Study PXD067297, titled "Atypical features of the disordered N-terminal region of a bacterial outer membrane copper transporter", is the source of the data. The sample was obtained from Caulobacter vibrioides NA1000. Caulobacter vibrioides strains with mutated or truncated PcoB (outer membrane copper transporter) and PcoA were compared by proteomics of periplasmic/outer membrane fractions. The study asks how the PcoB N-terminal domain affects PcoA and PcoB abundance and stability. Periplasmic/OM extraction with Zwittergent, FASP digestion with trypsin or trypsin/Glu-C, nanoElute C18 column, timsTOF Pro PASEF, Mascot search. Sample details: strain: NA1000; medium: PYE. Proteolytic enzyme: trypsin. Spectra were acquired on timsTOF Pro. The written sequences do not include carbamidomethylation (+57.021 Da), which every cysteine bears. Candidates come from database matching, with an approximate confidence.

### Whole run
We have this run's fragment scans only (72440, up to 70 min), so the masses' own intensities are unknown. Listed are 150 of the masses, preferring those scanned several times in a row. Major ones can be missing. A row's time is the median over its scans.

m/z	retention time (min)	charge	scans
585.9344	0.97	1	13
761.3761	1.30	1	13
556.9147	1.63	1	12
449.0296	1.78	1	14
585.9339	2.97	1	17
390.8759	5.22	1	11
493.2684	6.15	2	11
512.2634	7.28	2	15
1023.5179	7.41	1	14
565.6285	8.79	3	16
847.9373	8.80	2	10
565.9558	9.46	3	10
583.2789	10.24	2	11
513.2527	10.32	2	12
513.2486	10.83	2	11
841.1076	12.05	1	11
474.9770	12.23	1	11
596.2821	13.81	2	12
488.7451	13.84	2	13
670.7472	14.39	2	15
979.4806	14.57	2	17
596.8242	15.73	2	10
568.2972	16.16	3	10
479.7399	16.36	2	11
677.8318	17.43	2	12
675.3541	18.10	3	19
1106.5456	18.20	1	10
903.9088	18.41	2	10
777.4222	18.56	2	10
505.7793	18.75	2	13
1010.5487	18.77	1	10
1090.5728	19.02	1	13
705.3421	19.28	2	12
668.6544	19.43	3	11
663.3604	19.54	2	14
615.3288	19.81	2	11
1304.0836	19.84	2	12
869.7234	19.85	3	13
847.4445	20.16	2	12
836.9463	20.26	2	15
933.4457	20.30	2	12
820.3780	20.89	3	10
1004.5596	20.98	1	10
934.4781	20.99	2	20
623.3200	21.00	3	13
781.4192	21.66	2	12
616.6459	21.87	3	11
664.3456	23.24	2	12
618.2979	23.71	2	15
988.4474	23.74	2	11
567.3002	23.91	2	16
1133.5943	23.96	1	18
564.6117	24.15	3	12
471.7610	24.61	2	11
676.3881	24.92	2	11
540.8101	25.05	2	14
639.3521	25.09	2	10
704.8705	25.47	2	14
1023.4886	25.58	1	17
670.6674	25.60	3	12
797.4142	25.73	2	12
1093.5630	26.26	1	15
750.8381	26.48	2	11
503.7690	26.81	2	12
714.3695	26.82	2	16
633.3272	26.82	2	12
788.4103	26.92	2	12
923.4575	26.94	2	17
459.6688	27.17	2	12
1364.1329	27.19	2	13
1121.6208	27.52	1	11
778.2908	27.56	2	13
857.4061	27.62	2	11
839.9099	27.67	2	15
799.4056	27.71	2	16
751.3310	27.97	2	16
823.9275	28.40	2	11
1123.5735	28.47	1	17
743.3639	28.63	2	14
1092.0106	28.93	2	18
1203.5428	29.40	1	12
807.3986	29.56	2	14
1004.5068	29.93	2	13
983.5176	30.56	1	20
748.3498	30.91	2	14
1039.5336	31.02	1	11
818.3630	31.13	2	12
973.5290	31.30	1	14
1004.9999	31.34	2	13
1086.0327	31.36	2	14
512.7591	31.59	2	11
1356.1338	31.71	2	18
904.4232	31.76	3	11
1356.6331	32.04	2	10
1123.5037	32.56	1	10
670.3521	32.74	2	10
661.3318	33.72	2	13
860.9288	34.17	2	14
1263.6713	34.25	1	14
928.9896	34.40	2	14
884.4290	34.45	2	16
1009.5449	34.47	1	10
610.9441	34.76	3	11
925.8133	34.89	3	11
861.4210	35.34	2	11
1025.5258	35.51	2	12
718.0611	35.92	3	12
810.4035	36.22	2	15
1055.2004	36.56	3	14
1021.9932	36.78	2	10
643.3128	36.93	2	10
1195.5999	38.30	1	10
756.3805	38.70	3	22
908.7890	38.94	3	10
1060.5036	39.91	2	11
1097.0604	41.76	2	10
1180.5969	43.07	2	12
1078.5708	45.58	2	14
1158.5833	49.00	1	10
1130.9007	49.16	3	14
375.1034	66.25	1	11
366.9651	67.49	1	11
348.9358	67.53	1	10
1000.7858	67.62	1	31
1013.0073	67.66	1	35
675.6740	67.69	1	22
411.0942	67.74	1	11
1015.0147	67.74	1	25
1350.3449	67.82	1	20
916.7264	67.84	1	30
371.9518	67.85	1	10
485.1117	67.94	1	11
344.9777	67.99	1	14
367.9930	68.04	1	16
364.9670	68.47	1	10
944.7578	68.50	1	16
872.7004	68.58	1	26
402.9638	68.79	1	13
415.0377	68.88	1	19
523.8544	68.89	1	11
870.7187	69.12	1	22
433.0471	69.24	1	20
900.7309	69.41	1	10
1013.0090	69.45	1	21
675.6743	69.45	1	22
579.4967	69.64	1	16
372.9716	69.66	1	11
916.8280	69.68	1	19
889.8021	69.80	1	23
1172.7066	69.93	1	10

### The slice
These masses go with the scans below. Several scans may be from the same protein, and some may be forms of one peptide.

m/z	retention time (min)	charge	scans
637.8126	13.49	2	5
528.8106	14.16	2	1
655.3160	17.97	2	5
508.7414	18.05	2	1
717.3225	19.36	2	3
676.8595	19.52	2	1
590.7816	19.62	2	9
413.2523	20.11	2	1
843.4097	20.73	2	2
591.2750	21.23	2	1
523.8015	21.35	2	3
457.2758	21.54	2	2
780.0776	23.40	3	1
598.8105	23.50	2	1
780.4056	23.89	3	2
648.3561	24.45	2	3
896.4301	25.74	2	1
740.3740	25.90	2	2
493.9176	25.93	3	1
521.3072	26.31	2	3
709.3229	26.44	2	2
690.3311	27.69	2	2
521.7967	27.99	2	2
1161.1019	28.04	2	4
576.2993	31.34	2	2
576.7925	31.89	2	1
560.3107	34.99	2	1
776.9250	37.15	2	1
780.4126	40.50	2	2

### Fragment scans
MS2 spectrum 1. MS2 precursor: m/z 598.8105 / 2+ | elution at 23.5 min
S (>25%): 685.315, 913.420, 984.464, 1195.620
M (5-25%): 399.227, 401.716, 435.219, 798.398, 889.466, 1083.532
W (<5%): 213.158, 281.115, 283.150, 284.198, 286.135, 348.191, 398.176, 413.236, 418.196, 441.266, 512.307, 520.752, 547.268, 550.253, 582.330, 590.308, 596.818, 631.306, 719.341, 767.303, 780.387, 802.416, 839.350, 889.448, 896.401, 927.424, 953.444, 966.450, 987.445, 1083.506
Assignments: 213.158: b2 | 284.198: b3 | 348.191: y3 | 399.227: b4 | 418.196: y4-NH3 | 435.219: y4 | 512.307: b5 | 685.315: y6 | 780.387: y7-H2O | 798.398: y7 | 896.401: y8-NH3 | 913.420: y8 | 966.450: y9-H2O | 984.464: y9 | 1083.532: y10
Proposed peptide: LVADLSYSSNK
P(correct): 99%

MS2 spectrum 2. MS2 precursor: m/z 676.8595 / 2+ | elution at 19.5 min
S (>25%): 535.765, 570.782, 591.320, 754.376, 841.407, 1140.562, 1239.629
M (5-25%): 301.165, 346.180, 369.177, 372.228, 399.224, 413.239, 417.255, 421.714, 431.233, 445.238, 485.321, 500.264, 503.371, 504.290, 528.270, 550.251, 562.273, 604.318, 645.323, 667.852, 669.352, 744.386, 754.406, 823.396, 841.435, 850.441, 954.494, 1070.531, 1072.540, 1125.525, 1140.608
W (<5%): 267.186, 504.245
Against scan 1, this peptide measures about 156.10 Da heavier. Shared peaks include that scan's b4. Shifted by that mass: scan 1's y3 to 504.290 (y4 here), y4 to 591.320 (y5 here), y6 to 841.407 (y7 here), y7 to 954.494 (y8 here), y9 to 1140.562 (y10 here).
Assignments: 369.177: y6-NH3²⁺ | 399.224: b4 | 417.255: y3 | 504.290: y4 | 562.273: y10-NH3²⁺ | 570.782: y10²⁺ | 591.320: y5 | 667.852: precursor-H2O²⁺ | 744.386: b7-H2O | 754.376: y6 | 823.396: y7-H2O | 841.407: y7 | 954.494: y8 | 1140.562: y10 | 1239.629: y11
Proposed peptide: LVADLSYSSNKR
P(correct): 99%

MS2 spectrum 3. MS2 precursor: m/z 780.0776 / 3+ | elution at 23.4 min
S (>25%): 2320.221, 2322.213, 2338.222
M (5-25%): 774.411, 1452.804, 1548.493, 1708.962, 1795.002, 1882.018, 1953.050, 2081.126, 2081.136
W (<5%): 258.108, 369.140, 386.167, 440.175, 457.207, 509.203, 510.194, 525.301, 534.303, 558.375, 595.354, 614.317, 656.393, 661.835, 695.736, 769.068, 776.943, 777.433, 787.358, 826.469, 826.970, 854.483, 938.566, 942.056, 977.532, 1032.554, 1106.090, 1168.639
Assignments: 258.108: b2 | 369.140: b3-NH3 | 386.167: b3 | 440.175: b4-NH3 | 457.207: b4 | 525.301: y10-H2O²⁺ | 534.303: y10²⁺ | 656.393: y6 | 774.411: precursor-NH3³⁺ | 787.358: b8 | 854.483: y17²⁺ | 938.566: y9 | 1032.554: y21-NH3²⁺ | 1168.639: y11 | 1452.804: y14 | 1795.002: y18 | 1882.018: y19 | 1953.050: y20 | 2081.126: y21 | 2338.222: precursor
Proposed peptide: QEQASSGVVINGTEPGKPITPTK
P(correct): 99%

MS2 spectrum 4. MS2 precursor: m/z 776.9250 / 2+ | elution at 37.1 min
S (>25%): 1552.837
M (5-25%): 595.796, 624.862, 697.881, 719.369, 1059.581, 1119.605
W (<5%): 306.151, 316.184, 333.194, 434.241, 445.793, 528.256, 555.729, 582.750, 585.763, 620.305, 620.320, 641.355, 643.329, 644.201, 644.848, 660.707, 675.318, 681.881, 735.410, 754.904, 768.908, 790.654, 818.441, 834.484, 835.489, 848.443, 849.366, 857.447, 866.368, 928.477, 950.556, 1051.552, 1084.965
Assignments: 434.241: b4 | 620.305: b6 | 697.881: y12²⁺ | 719.369: b7 | 735.410: y6 | 818.441: b8 | 834.484: y7 | 835.489: y7 isotope | 928.477: b9-H2O | 1059.581: b10 | 1119.605: y10 | 1552.837: precursor
Proposed peptide: SAFKGEVVQLFATR
P(correct): 90%

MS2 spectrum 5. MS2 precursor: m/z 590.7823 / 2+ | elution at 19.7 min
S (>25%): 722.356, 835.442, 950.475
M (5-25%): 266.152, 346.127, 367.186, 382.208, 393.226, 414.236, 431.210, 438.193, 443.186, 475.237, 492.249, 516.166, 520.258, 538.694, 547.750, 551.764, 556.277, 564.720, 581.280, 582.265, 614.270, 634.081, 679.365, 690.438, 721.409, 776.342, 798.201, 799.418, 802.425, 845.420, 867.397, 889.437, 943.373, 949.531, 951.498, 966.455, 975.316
Assignments: 346.127: b3 | 393.226: y3 | 582.265: precursor-NH3²⁺ | 722.356: y7 | 835.442: y8 | 950.475: y9
Proposed peptide: TEDLGGSQFAR
P(correct): 90%

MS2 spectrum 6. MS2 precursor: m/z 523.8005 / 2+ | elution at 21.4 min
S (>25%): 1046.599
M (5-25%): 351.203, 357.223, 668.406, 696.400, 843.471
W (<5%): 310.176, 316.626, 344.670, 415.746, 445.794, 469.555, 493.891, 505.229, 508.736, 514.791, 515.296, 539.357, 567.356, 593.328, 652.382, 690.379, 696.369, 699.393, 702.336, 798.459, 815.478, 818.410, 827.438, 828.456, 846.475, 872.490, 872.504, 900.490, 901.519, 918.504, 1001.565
Assignments: 351.203: y3 | 357.223: b3 | 514.791: precursor-H2O²⁺ | 515.296: precursor-H2O²⁺ isotope | 567.356: b5 | 593.328: y5 | 668.406: a6 | 690.379: y6 | 696.400: b6 | 815.478: a7 | 843.471: b7 | 846.475: y7 | 872.490: a8 | 900.490: b8 | 1046.599: precursor
Proposed peptide: TVRPLEFGK
P(correct): 99%

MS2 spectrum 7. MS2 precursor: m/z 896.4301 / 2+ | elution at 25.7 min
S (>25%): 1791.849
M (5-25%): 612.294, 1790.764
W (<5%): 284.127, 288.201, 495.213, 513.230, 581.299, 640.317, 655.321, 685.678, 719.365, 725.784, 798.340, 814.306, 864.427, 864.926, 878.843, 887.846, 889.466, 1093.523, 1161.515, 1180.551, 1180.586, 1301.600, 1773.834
Assignments: 288.201: y2 | 495.213: b5-H2O | 513.230: b5 | 612.294: b6 | 640.317: y13²⁺ | 719.365: y7 | 864.427: precursor-CH4SO²⁺ | 864.926: precursor-CH4SO²⁺ isotope | 889.466: y9 | 1093.523: y11 | 1180.551: y12 | 1791.849: precursor
Proposed peptide: TPDAQVSGM(+15.99)GLSGTADLR
P(correct): 90%

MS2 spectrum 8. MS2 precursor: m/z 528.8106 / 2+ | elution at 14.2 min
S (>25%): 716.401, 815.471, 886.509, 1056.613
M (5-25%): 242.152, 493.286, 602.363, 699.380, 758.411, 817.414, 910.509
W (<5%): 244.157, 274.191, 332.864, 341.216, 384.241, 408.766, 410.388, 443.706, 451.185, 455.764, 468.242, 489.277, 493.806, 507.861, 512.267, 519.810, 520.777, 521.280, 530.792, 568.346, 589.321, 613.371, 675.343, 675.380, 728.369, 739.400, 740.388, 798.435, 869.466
Assignments: 242.152: b3 | 341.216: b4 | 455.764: b9²⁺ | 489.277: y4 | 493.286: y9²⁺ | 519.810: precursor-H2O²⁺ | 568.346: b6 | 602.363: y5 | 699.380: y6-NH3 | 716.401: y6 | 798.435: y7-NH3 | 815.471: y7 | 886.509: y8 | 910.509: b9 | 1056.613: precursor
Proposed peptide: AVAVNIRGEK
P(correct): 99%

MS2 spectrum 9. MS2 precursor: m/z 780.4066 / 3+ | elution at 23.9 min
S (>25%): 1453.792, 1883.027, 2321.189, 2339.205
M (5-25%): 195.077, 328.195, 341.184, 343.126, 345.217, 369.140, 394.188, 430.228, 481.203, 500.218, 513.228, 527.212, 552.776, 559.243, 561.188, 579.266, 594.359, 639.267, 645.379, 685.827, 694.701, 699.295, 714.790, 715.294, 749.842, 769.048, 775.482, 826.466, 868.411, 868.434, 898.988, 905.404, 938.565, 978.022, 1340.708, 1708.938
Compared with scan 3, the neutral mass is about 0.99 Da heavier. Shared peaks include scan 3's y9. Shifted by that mass: scan 3's y14 to 1453.792, y19 to 1883.027.
Assignments: 345.217: y3 | 369.140: b3-NH3 | 527.212: b5-NH3 | 594.359: int PGKPIT | 826.466: y16²⁺ | 868.411: b9-H2O | 938.565: y9 | 1340.708: y13 | 1453.792: y14 | 1708.938: y17 | 1883.027: y19 | 2339.205: precursor
Proposed peptide: QEQASSGVVIN(+0.98)GTEPGKPITPTK
P(correct): 85%
Other candidates: none of these (15%)

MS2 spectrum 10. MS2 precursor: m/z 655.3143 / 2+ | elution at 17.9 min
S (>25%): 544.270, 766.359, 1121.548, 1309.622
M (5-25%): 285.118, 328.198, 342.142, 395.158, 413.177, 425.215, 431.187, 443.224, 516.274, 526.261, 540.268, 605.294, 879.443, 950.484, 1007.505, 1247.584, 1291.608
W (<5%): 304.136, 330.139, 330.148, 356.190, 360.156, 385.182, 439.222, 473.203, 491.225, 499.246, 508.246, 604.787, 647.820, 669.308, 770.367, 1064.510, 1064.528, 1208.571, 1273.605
Assignments: 285.118: b4-H2O | 342.142: b5-H2O | 360.156: b5 | 413.177: b6-H2O | 431.187: b6 | 439.222: y3 | 516.274: a7 | 526.261: b7-H2O | 540.268: y4 | 544.270: b7 | 604.787: y12²⁺ | 669.308: y5 | 766.359: y6 | 770.367: b9 | 879.443: y7 | 950.484: y8 | 1007.505: y9 | 1064.528: y10 | 1121.548: y11 | 1208.571: y12 | 1309.622: precursor
Proposed peptide: TSGGGALPETYEK
P(correct): 99%

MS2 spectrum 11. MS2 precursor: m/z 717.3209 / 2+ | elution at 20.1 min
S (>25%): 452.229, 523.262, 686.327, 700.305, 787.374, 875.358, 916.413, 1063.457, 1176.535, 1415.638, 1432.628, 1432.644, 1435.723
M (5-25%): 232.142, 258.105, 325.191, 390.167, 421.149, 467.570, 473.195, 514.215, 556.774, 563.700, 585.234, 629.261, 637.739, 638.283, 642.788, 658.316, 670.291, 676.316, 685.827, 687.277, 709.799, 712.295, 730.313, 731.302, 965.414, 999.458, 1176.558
Assignments: 232.142: y2 | 258.105: b2 | 390.167: int IM(+15.99)E | 452.229: y4 | 523.262: y5 | 629.261: b5-H2O | 686.327: y6 | 730.313: b6-H2O | 731.302: b6-NH3 | 787.374: y7 | 916.413: y8 | 999.458: y9-CH4SO | 1063.457: y9 | 1176.535: y10
Proposed peptide: EQIM(+15.99)ETYAGYGR
P(correct): 99%

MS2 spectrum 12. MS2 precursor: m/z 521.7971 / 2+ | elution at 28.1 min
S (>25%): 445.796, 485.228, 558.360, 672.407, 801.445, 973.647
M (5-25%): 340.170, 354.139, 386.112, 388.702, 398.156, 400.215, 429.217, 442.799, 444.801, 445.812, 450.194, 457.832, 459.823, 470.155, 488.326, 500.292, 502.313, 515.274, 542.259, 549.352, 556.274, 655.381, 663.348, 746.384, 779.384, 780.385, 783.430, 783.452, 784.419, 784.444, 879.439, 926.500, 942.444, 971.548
Assignments: 485.228: b5 | 556.274: b6 | 558.360: y5 | 655.381: y6-NH3 | 672.407: y6 | 784.419: y7-NH3 | 801.445: y7 | 971.548: y9
Proposed peptide: AGIQ(+0.98)NAINIK
P(correct): 95%
Other candidates: AGIQN(+0.98)AINIK (5%)

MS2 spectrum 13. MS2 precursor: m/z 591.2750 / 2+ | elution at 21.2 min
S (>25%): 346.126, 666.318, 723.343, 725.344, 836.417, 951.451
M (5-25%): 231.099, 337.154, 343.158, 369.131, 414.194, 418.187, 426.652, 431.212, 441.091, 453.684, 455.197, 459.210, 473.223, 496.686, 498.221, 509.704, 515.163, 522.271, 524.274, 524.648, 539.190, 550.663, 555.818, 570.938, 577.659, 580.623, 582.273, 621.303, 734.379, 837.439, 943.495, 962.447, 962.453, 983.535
Against scan 5, this peptide measures about 0.99 Da heavier. Recurring here: scan 5's b3. Shifted by that mass: scan 5's y7 to 723.343, y8 to 836.417, y9 to 951.451.
Assignments: 231.099: b2 | 346.126: b3 | 431.212: a4 | 459.210: b4 | 498.221: b5-H2O | 522.271: y4 | 582.273: precursor-H2O²⁺ | 666.318: y6 | 723.343: y7 | 836.417: y8 | 951.451: y9
Proposed peptide: TEDLGGSQ(+0.98)FAR
P(correct): 95%

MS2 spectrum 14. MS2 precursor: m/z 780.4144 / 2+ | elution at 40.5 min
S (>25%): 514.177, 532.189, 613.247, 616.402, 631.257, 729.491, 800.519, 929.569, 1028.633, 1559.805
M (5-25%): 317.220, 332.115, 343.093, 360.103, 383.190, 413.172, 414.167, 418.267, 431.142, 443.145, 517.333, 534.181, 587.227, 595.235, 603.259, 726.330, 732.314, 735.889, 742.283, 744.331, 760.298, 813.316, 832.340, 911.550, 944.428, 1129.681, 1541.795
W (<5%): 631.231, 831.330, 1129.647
Assignments: 317.220: y3 | 360.103: int EDD | 418.267: y4 | 431.142: b4 | 514.177: b5-H2O | 517.333: y5 | 532.189: b5 | 603.259: a6 | 613.247: b6-H2O | 616.402: y6 | 631.257: b6 | 729.491: y7 | 735.889: y14-H2O²⁺ | 742.283: b7-H2O | 760.298: b7 | 800.519: y8 | 813.316: b8-H2O | 831.330: b8 | 911.550: y9-H2O | 929.569: y9 | 944.428: b9 | 1028.633: y10 | 1129.681: y11
Proposed peptide: AEDDTVEAIVVTGIK
P(correct): 99%

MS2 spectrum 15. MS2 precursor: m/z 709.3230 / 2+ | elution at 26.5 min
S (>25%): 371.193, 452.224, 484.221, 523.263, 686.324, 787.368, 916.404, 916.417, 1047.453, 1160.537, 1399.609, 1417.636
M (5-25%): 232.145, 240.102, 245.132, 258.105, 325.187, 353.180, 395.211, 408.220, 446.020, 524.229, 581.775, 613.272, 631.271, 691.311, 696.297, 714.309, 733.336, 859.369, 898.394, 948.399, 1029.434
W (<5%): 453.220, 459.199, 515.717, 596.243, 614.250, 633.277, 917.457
Against scan 11, the neutral mass is about 16.00 Da lighter. Shared peaks include that scan's b2, y2, y4, y5, y6, y7 and y8. Moved by the same mass: scan 11's y9 to 1047.453, y10 to 1160.537.
Assignments: 232.145: y2 | 240.102: b2-H2O | 245.132: int IM | 258.105: b2 | 353.180: b3-H2O | 371.193: b3 | 395.211: y3 | 452.224: y4 | 484.221: b4-H2O | 515.717: y9-NH3²⁺ | 523.263: y5 | 524.229: y9²⁺ | 613.272: b5-H2O | 614.250: b5-NH3 | 631.271: b5 | 686.324: y6 | 714.309: b6-H2O | 787.368: y7 | 898.394: y8-H2O | 916.417: y8 | 948.399: b8-H2O | 1029.434: y9-H2O | 1047.453: y9 | 1160.537: y10 | 1417.636: precursor
Proposed peptide: EQIMETYAGYGR
P(correct): 99%

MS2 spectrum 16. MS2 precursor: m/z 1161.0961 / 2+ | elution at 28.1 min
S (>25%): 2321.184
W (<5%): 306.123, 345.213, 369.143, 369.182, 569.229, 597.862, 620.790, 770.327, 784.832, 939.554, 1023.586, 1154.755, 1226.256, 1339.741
Assignments: 345.213: y3 | 369.143: b3 | 770.327: b8 | 1339.741: y13 | 2321.184: precursor
Proposed peptide: (-17.03)-QEQASSGVVINGTEPGKPITPTK
P(correct): 60%
Other candidates: none of these (40%)

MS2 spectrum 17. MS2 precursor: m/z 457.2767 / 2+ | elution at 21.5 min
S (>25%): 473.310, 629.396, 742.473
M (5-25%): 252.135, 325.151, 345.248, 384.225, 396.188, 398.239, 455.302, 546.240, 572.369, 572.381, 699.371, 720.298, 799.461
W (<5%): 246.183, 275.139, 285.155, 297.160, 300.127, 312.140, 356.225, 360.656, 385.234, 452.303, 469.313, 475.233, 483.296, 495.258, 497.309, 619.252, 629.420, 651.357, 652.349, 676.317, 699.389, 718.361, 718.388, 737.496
Assignments: 246.183: y2 | 285.155: b3 | 325.151: b4-NH3 | 345.248: y3 | 384.225: int NLGV | 398.239: int LGVQ | 473.310: y4 | 572.381: y5 | 629.396: y6 | 651.357: b7-NH3 | 742.473: y7
Proposed peptide: GNLGVQVVK
P(correct): 99%

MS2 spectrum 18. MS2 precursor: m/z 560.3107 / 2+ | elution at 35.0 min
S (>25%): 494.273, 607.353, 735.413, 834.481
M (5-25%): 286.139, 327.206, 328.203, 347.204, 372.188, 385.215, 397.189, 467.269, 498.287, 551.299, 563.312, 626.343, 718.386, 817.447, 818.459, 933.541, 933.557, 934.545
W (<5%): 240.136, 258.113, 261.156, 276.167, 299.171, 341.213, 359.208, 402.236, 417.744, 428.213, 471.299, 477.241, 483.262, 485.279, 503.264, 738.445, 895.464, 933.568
Against scan 4, the neutral mass is about 433.23 Da lighter. Shared peaks include that scan's y6 and y7. Shifted by that mass: that scan's b7 to 286.139 (b3 here), b8 to 385.215 (b4 here), b10 to 626.343 (b6 here).
Assignments: 276.167: y2 | 286.139: b3 | 347.204: y3 | 359.208: y6-H2O²⁺ | 385.215: b4 | 417.744: y7²⁺ | 477.241: y4-NH3 | 494.273: y4 | 551.299: precursor-H2O²⁺ | 607.353: y5 | 626.343: b6 | 718.386: y6-NH3 | 735.413: y6 | 817.447: y7-NH3 | 834.481: y7 | 933.557: y8
Proposed peptide: GEVVQLFATR
P(correct): 99%

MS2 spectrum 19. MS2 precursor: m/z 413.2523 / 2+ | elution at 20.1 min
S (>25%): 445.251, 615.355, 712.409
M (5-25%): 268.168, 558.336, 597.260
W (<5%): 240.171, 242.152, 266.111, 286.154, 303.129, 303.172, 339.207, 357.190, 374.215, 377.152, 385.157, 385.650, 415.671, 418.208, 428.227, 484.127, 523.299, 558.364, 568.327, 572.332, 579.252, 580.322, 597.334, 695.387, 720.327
Assignments: 240.171: a3 | 242.152: int GLA | 268.168: b3 | 286.154: y2-NH3 | 303.172: y2 | 357.190: y3-NH3 | 374.215: y3 | 428.227: y4-NH3 | 445.251: y4 | 558.336: y5 | 615.355: y6 | 695.387: y7-NH3 | 712.409: y7
Proposed peptide: LPGLAAQR
P(correct): 99%

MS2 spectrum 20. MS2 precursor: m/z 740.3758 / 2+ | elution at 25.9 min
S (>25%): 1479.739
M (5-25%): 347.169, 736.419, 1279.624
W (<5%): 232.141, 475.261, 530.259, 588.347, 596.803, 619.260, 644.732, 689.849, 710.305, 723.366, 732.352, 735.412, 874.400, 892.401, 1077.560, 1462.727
Assignments: 232.141: y2 | 347.169: y3 | 475.261: y4 | 588.347: y5 | 596.803: y10²⁺ | 689.849: y12²⁺ | 735.412: y6 | 874.400: b8-H2O | 892.401: b8 | 1077.560: y9 | 1279.624: y11 | 1479.739: precursor
Proposed peptide: TVSDNDLFLKN(+0.98)GR
P(correct): 99%

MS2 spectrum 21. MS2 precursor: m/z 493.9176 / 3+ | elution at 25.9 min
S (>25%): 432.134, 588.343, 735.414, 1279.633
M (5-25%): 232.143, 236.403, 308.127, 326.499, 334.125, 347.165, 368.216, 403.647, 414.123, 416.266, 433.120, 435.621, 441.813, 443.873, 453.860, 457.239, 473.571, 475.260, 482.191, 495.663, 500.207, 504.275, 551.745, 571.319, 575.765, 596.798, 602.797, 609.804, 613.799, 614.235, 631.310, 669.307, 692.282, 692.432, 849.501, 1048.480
Same neutral mass as scan 20, at another charge and at about the same time. The peaks in common include that scan's y2, y3, y4, y5, y6, y10²⁺ and y11.
Assignments: 232.143: y2 | 347.165: y3 | 368.216: y6²⁺ | 432.134: int SDND | 475.260: y4 | 500.207: b5-NH3 | 571.319: y5-NH3 | 588.343: y5 | 596.798: y10²⁺ | 614.235: b6-H2O | 631.310: y11-H2O²⁺ | 735.414: y6 | 1279.633: y11
Proposed peptide: TVSDNDLFLKN(+0.98)GR
P(correct): 99%

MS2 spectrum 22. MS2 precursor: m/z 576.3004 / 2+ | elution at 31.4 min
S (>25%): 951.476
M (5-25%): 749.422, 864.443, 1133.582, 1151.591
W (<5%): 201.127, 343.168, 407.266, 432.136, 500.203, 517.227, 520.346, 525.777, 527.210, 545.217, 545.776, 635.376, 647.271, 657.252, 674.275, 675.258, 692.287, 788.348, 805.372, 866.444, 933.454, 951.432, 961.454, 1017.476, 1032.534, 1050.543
Relative to scan 20, the neutral mass is about 328.15 Da lighter. Shifted by that mass, divided by the ion's charge: scan 20's y6 to 407.266 (y3 here), y9 to 749.422 (y6 here), y11 to 951.476 (y8 here), y12²⁺ to 525.777 (y9²⁺ here).
Assignments: 201.127: b2 | 407.266: y3 | 432.136: int SDND | 500.203: b5-NH3 | 517.227: b5 | 520.346: y4 | 525.777: y9²⁺ | 635.376: y5 | 749.422: y6 | 864.443: y7 | 933.454: y8-H2O | 951.476: y8 | 1032.534: y9-H2O | 1050.543: y9 | 1151.591: precursor
Proposed peptide: TVSDNDLFLK
P(correct): 99%

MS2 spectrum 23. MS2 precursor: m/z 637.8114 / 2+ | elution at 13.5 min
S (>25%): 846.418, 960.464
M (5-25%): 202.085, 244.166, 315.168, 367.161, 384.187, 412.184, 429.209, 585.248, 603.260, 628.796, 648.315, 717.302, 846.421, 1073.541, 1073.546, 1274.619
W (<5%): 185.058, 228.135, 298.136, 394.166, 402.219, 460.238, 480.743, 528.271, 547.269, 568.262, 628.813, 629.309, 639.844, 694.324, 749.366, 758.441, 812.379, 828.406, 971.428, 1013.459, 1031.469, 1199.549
Assignments: 185.058: b2-NH3 | 202.085: b2 | 228.135: int NL | 244.166: y2 | 298.136: b3-NH3 | 315.168: b3 | 412.184: b4-NH3 | 429.209: b4 | 460.238: y4 | 480.743: y9²⁺ | 528.271: y10-H2O²⁺ | 547.269: y5 | 603.260: int PTTSTD | 628.813: precursor-H2O²⁺ | 629.309: precursor-NH3²⁺ | 648.315: y6 | 749.366: y7 | 828.406: y8-H2O | 846.421: y8 | 960.464: y9 | 1013.459: b10-H2O | 1031.469: b10 | 1073.546: y10 | 1274.619: precursor
Proposed peptide: SNLNPTTSTDPK
P(correct): 99%

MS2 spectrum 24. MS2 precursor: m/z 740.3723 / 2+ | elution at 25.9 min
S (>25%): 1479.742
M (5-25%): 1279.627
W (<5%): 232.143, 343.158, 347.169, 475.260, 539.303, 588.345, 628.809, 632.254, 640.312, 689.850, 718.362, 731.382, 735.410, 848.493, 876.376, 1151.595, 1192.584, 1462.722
The same neutral mass as scan 21, in a different charge state and at about the same time. The peaks in common include that scan's y2, y3, y4, y5, y6 and y11.
Assignments: 232.143: y2 | 343.158: int NDL | 347.169: y3 | 475.260: y4 | 588.345: y5 | 632.254: b6 | 640.312: y11²⁺ | 689.850: y12²⁺ | 731.382: precursor-H2O²⁺ | 735.410: y6 | 848.493: y7 | 1192.584: y10 | 1279.627: y11 | 1479.742: precursor
Proposed peptide: TVSDNDLFLKN(+0.98)GR
P(correct): 98%

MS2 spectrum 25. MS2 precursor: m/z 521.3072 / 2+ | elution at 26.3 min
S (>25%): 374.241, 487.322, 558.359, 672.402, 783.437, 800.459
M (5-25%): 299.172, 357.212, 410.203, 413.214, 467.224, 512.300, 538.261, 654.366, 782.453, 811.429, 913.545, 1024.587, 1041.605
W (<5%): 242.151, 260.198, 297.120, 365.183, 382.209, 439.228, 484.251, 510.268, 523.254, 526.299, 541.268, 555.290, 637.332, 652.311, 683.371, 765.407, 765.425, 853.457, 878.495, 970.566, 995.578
Compared with scan 12, the neutral mass is about 0.98 Da lighter. The peaks in common include that scan's y5 and y6. Moved by the same mass: scan 12's b5 to 484.251, b6 to 555.290, y7 to 800.459, y9 to 970.566.
Assignments: 242.151: b3 | 260.198: y2 | 299.172: int GIQ | 357.212: y3-NH3 | 374.241: y3 | 413.214: int GIQN | 467.224: b5-NH3 | 484.251: b5 | 487.322: y4 | 512.300: precursor-H2O²⁺ | 538.261: b6-NH3 | 555.290: b6 | 558.359: y5 | 672.402: y6 | 783.437: y7-NH3 | 800.459: y7 | 913.545: y8 | 970.566: y9 | 1041.605: precursor
Proposed peptide: AGIQNAINIK
P(correct): 99%

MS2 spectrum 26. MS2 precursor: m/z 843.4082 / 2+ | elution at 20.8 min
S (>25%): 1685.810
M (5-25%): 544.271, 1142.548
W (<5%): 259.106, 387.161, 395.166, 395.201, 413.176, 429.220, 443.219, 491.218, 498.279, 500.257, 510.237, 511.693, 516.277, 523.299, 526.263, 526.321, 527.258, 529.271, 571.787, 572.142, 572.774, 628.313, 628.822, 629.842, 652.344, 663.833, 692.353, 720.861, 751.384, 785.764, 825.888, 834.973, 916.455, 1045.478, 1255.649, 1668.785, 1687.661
Relative to scan 10, this peptide measures about 376.19 Da heavier. Shared peaks include scan 10's b7. Moved by the same mass: scan 10's y4 to 916.455 (y7 here), y5 to 1045.478 (y8 here), y6 to 1142.548 (y9 here), y7 to 1255.649 (y10 here).
Assignments: 259.106: int SGGG | 395.201: y3 | 413.176: b6-H2O | 491.218: int PETY | 516.277: a7 | 523.299: y4 | 526.263: b7-H2O | 544.271: b7 | 571.787: y9²⁺ | 628.313: y10²⁺ | 652.344: y5 | 663.833: y11²⁺ | 692.353: y12²⁺ | 720.861: y13²⁺ | 916.455: y7 | 1045.478: y8 | 1142.548: y9 | 1255.649: y10 | 1685.810: precursor
Proposed peptide: TSGGGALPETYEKYGR
P(correct): 99%

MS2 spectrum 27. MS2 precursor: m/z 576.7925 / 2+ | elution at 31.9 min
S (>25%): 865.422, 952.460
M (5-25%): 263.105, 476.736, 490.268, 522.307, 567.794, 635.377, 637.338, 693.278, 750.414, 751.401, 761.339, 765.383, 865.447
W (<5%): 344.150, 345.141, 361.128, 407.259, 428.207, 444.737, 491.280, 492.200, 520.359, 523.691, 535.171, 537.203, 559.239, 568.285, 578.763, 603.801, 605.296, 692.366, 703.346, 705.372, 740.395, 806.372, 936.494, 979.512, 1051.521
Compared with scan 22, the neutral mass is about 0.98 Da heavier. The peaks in common include scan 22's y3, y4 and y5. Moved by the same mass: that scan's y6 to 750.414, y7 to 865.422, y8 to 952.460, y9 to 1051.521.
Assignments: 407.259: y3 | 476.736: y8²⁺ | 520.359: y4 | 567.794: precursor-H2O²⁺ | 568.285: precursor-NH3²⁺ | 635.377: y5 | 750.414: y6 | 865.422: y7 | 952.460: y8 | 1051.521: y9
Proposed peptide: TVSDN(+0.98)DLFLK
P(correct): 99%

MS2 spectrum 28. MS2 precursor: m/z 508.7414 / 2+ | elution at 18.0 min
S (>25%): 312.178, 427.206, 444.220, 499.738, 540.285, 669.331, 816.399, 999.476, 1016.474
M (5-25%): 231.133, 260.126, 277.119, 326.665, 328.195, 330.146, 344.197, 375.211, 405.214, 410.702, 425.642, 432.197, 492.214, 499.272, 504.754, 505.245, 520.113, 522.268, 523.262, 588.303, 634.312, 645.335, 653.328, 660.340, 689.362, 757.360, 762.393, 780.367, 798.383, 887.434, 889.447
Assignments: 277.119: int FE | 312.178: y2 | 330.146: b3-H2O | 427.206: y3 | 444.220: y7²⁺ | 499.738: precursor-H2O²⁺ | 523.262: y4-NH3 | 540.285: y4 | 669.331: y5 | 798.383: y6-H2O | 816.399: y6 | 887.434: y7 | 1016.474: precursor
Proposed peptide: EAFELDHR
P(correct): 99%

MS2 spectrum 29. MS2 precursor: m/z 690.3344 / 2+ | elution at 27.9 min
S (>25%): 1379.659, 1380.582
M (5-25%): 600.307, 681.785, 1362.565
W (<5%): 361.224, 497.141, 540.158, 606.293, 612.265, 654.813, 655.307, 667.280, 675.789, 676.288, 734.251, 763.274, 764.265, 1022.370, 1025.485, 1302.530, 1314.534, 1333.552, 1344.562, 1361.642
Assignments: 606.293: y11²⁺ | 654.813: y12²⁺ | 655.307: b6 | 1025.485: y10 | 1379.659: precursor
Proposed peptide: APWGGWGHDGAIR
P(correct): 90%

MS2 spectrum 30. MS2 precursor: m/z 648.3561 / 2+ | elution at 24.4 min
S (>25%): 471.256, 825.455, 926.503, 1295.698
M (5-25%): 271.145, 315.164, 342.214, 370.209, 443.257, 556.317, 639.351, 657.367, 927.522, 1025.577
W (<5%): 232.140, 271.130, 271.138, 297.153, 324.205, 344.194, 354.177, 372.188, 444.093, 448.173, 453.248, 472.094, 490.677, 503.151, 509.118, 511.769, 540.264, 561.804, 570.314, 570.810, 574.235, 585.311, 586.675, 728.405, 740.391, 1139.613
Assignments: 232.140: y2 | 271.138: b4 | 315.164: int GGVT | 342.214: a5 | 370.209: b5 | 453.248: b6-H2O | 471.256: b6 | 556.317: y5 | 561.804: y12-NH3²⁺ | 570.314: y12²⁺ | 639.351: b8 | 657.367: y6 | 728.405: y7 | 740.391: b9 | 825.455: y8 | 926.503: y9 | 1025.577: y10 | 1139.613: y12 | 1295.698: precursor
Proposed peptide: GVGGVTPATPNIGR
P(correct): 99%

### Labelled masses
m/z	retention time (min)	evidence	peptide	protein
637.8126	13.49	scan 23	SNLNPTTSTDPK	TonB-dependent receptor (A0A0H3CAE7)
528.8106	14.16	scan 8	AVAVNIRGEK	TonB-dependent receptor (A0A0H3CAE7)
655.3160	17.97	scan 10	TSGGGALPETYEK	TonB-dependent receptor (A0A0H3CAE7)
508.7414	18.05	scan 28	EAFELDHR	TspO protein (A0A0H3CEQ4)
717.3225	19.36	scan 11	EQIM(+15.99)ETYAGYGR	TonB-dependent receptor (A0A0H3CAE7)
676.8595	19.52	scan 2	LVADLSYSSNKR	TonB-dependent receptor (A0A0H3CAE7)
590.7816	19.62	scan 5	TEDLGGSQFAR	TonB-dependent receptor (A0A0H3CAE7)
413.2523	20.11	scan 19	LPGLAAQR	TonB-dependent receptor (A0A0H3CAE7)
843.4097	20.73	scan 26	TSGGGALPETYEKYGR	TonB-dependent receptor (A0A0H3CAE7)
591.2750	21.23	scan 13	TEDLGGSQ(+0.98)FAR	TonB-dependent receptor (A0A0H3CAE7)
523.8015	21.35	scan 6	TVRPLEFGK	TonB-dependent receptor (A0A0H3CAE7)
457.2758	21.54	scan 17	GNLGVQVVK	TonB-dependent receptor (A0A0H3CAE7)
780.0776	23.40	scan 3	QEQASSGVVINGTEPGKPITPTK	TonB-dependent receptor (A0A0H3CAE7)
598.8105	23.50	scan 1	LVADLSYSSNK	TonB-dependent receptor (A0A0H3CAE7)
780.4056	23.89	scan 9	QEQASSGVVIN(+0.98)GTEPGKPITPTK	TonB-dependent receptor (A0A0H3CAE7)
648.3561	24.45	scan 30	GVGGVTPATPNIGR	TonB-dependent receptor (A0A0H3CAE7)
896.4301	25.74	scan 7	TPDAQVSGM(+15.99)GLSGTADLR	TonB-dependent receptor (A0A0H3CAE7)
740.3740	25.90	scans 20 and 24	TVSDNDLFLKN(+0.98)GR	TonB-dependent receptor (A0A0H3CAE7)
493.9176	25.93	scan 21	TVSDNDLFLKN(+0.98)GR	TonB-dependent receptor (A0A0H3CAE7)
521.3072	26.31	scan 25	AGIQNAINIK	TonB-dependent receptor (A0A0H3CAE7)
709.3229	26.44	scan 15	EQIMETYAGYGR	TonB-dependent receptor (A0A0H3CAE7)
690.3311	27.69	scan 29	APWGGWGHDGAIR	TonB-dependent receptor (A0A0H3CAE7)
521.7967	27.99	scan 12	AGIQ(+0.98)NAINIK (site uncertain)	TonB-dependent receptor (A0A0H3CAE7)
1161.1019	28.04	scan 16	(-17.03)-QEQASSGVVINGTEPGKPITPTK (uncertain)	TonB-dependent receptor (A0A0H3CAE7), if the peptide is right
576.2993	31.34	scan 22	TVSDNDLFLK	TonB-dependent receptor (A0A0H3CAE7)
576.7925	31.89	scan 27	TVSDN(+0.98)DLFLK	TonB-dependent receptor (A0A0H3CAE7)
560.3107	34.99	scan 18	GEVVQLFATR	TonB-dependent receptor (A0A0H3CAE7)
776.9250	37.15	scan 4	SAFKGEVVQLFATR	TonB-dependent receptor (A0A0H3CAE7)
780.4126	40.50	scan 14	AEDDTVEAIVVTGIK	TonB-dependent receptor (A0A0H3CAE7)

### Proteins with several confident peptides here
- Scans 1, 2, 3, 4, 5, 6, 7, 8, 9, 10, 11, 12, 13, 14, 15, 17, 18, 19, 20, 21, 22, 23, 24, 25, 26, 27, 29 and 30: 21 peptides of TonB-dependent receptor (CCNA_01830, A0A0H3CAE7). These scans cover residues 46-70, 100-107, 161-187, 189-198, 336-346, 385-396, 398-423, 458-470, 510-522, 596-627, 816-827, 861-874 and 928-943 of its 953 residues. Scan 16 may belong here too.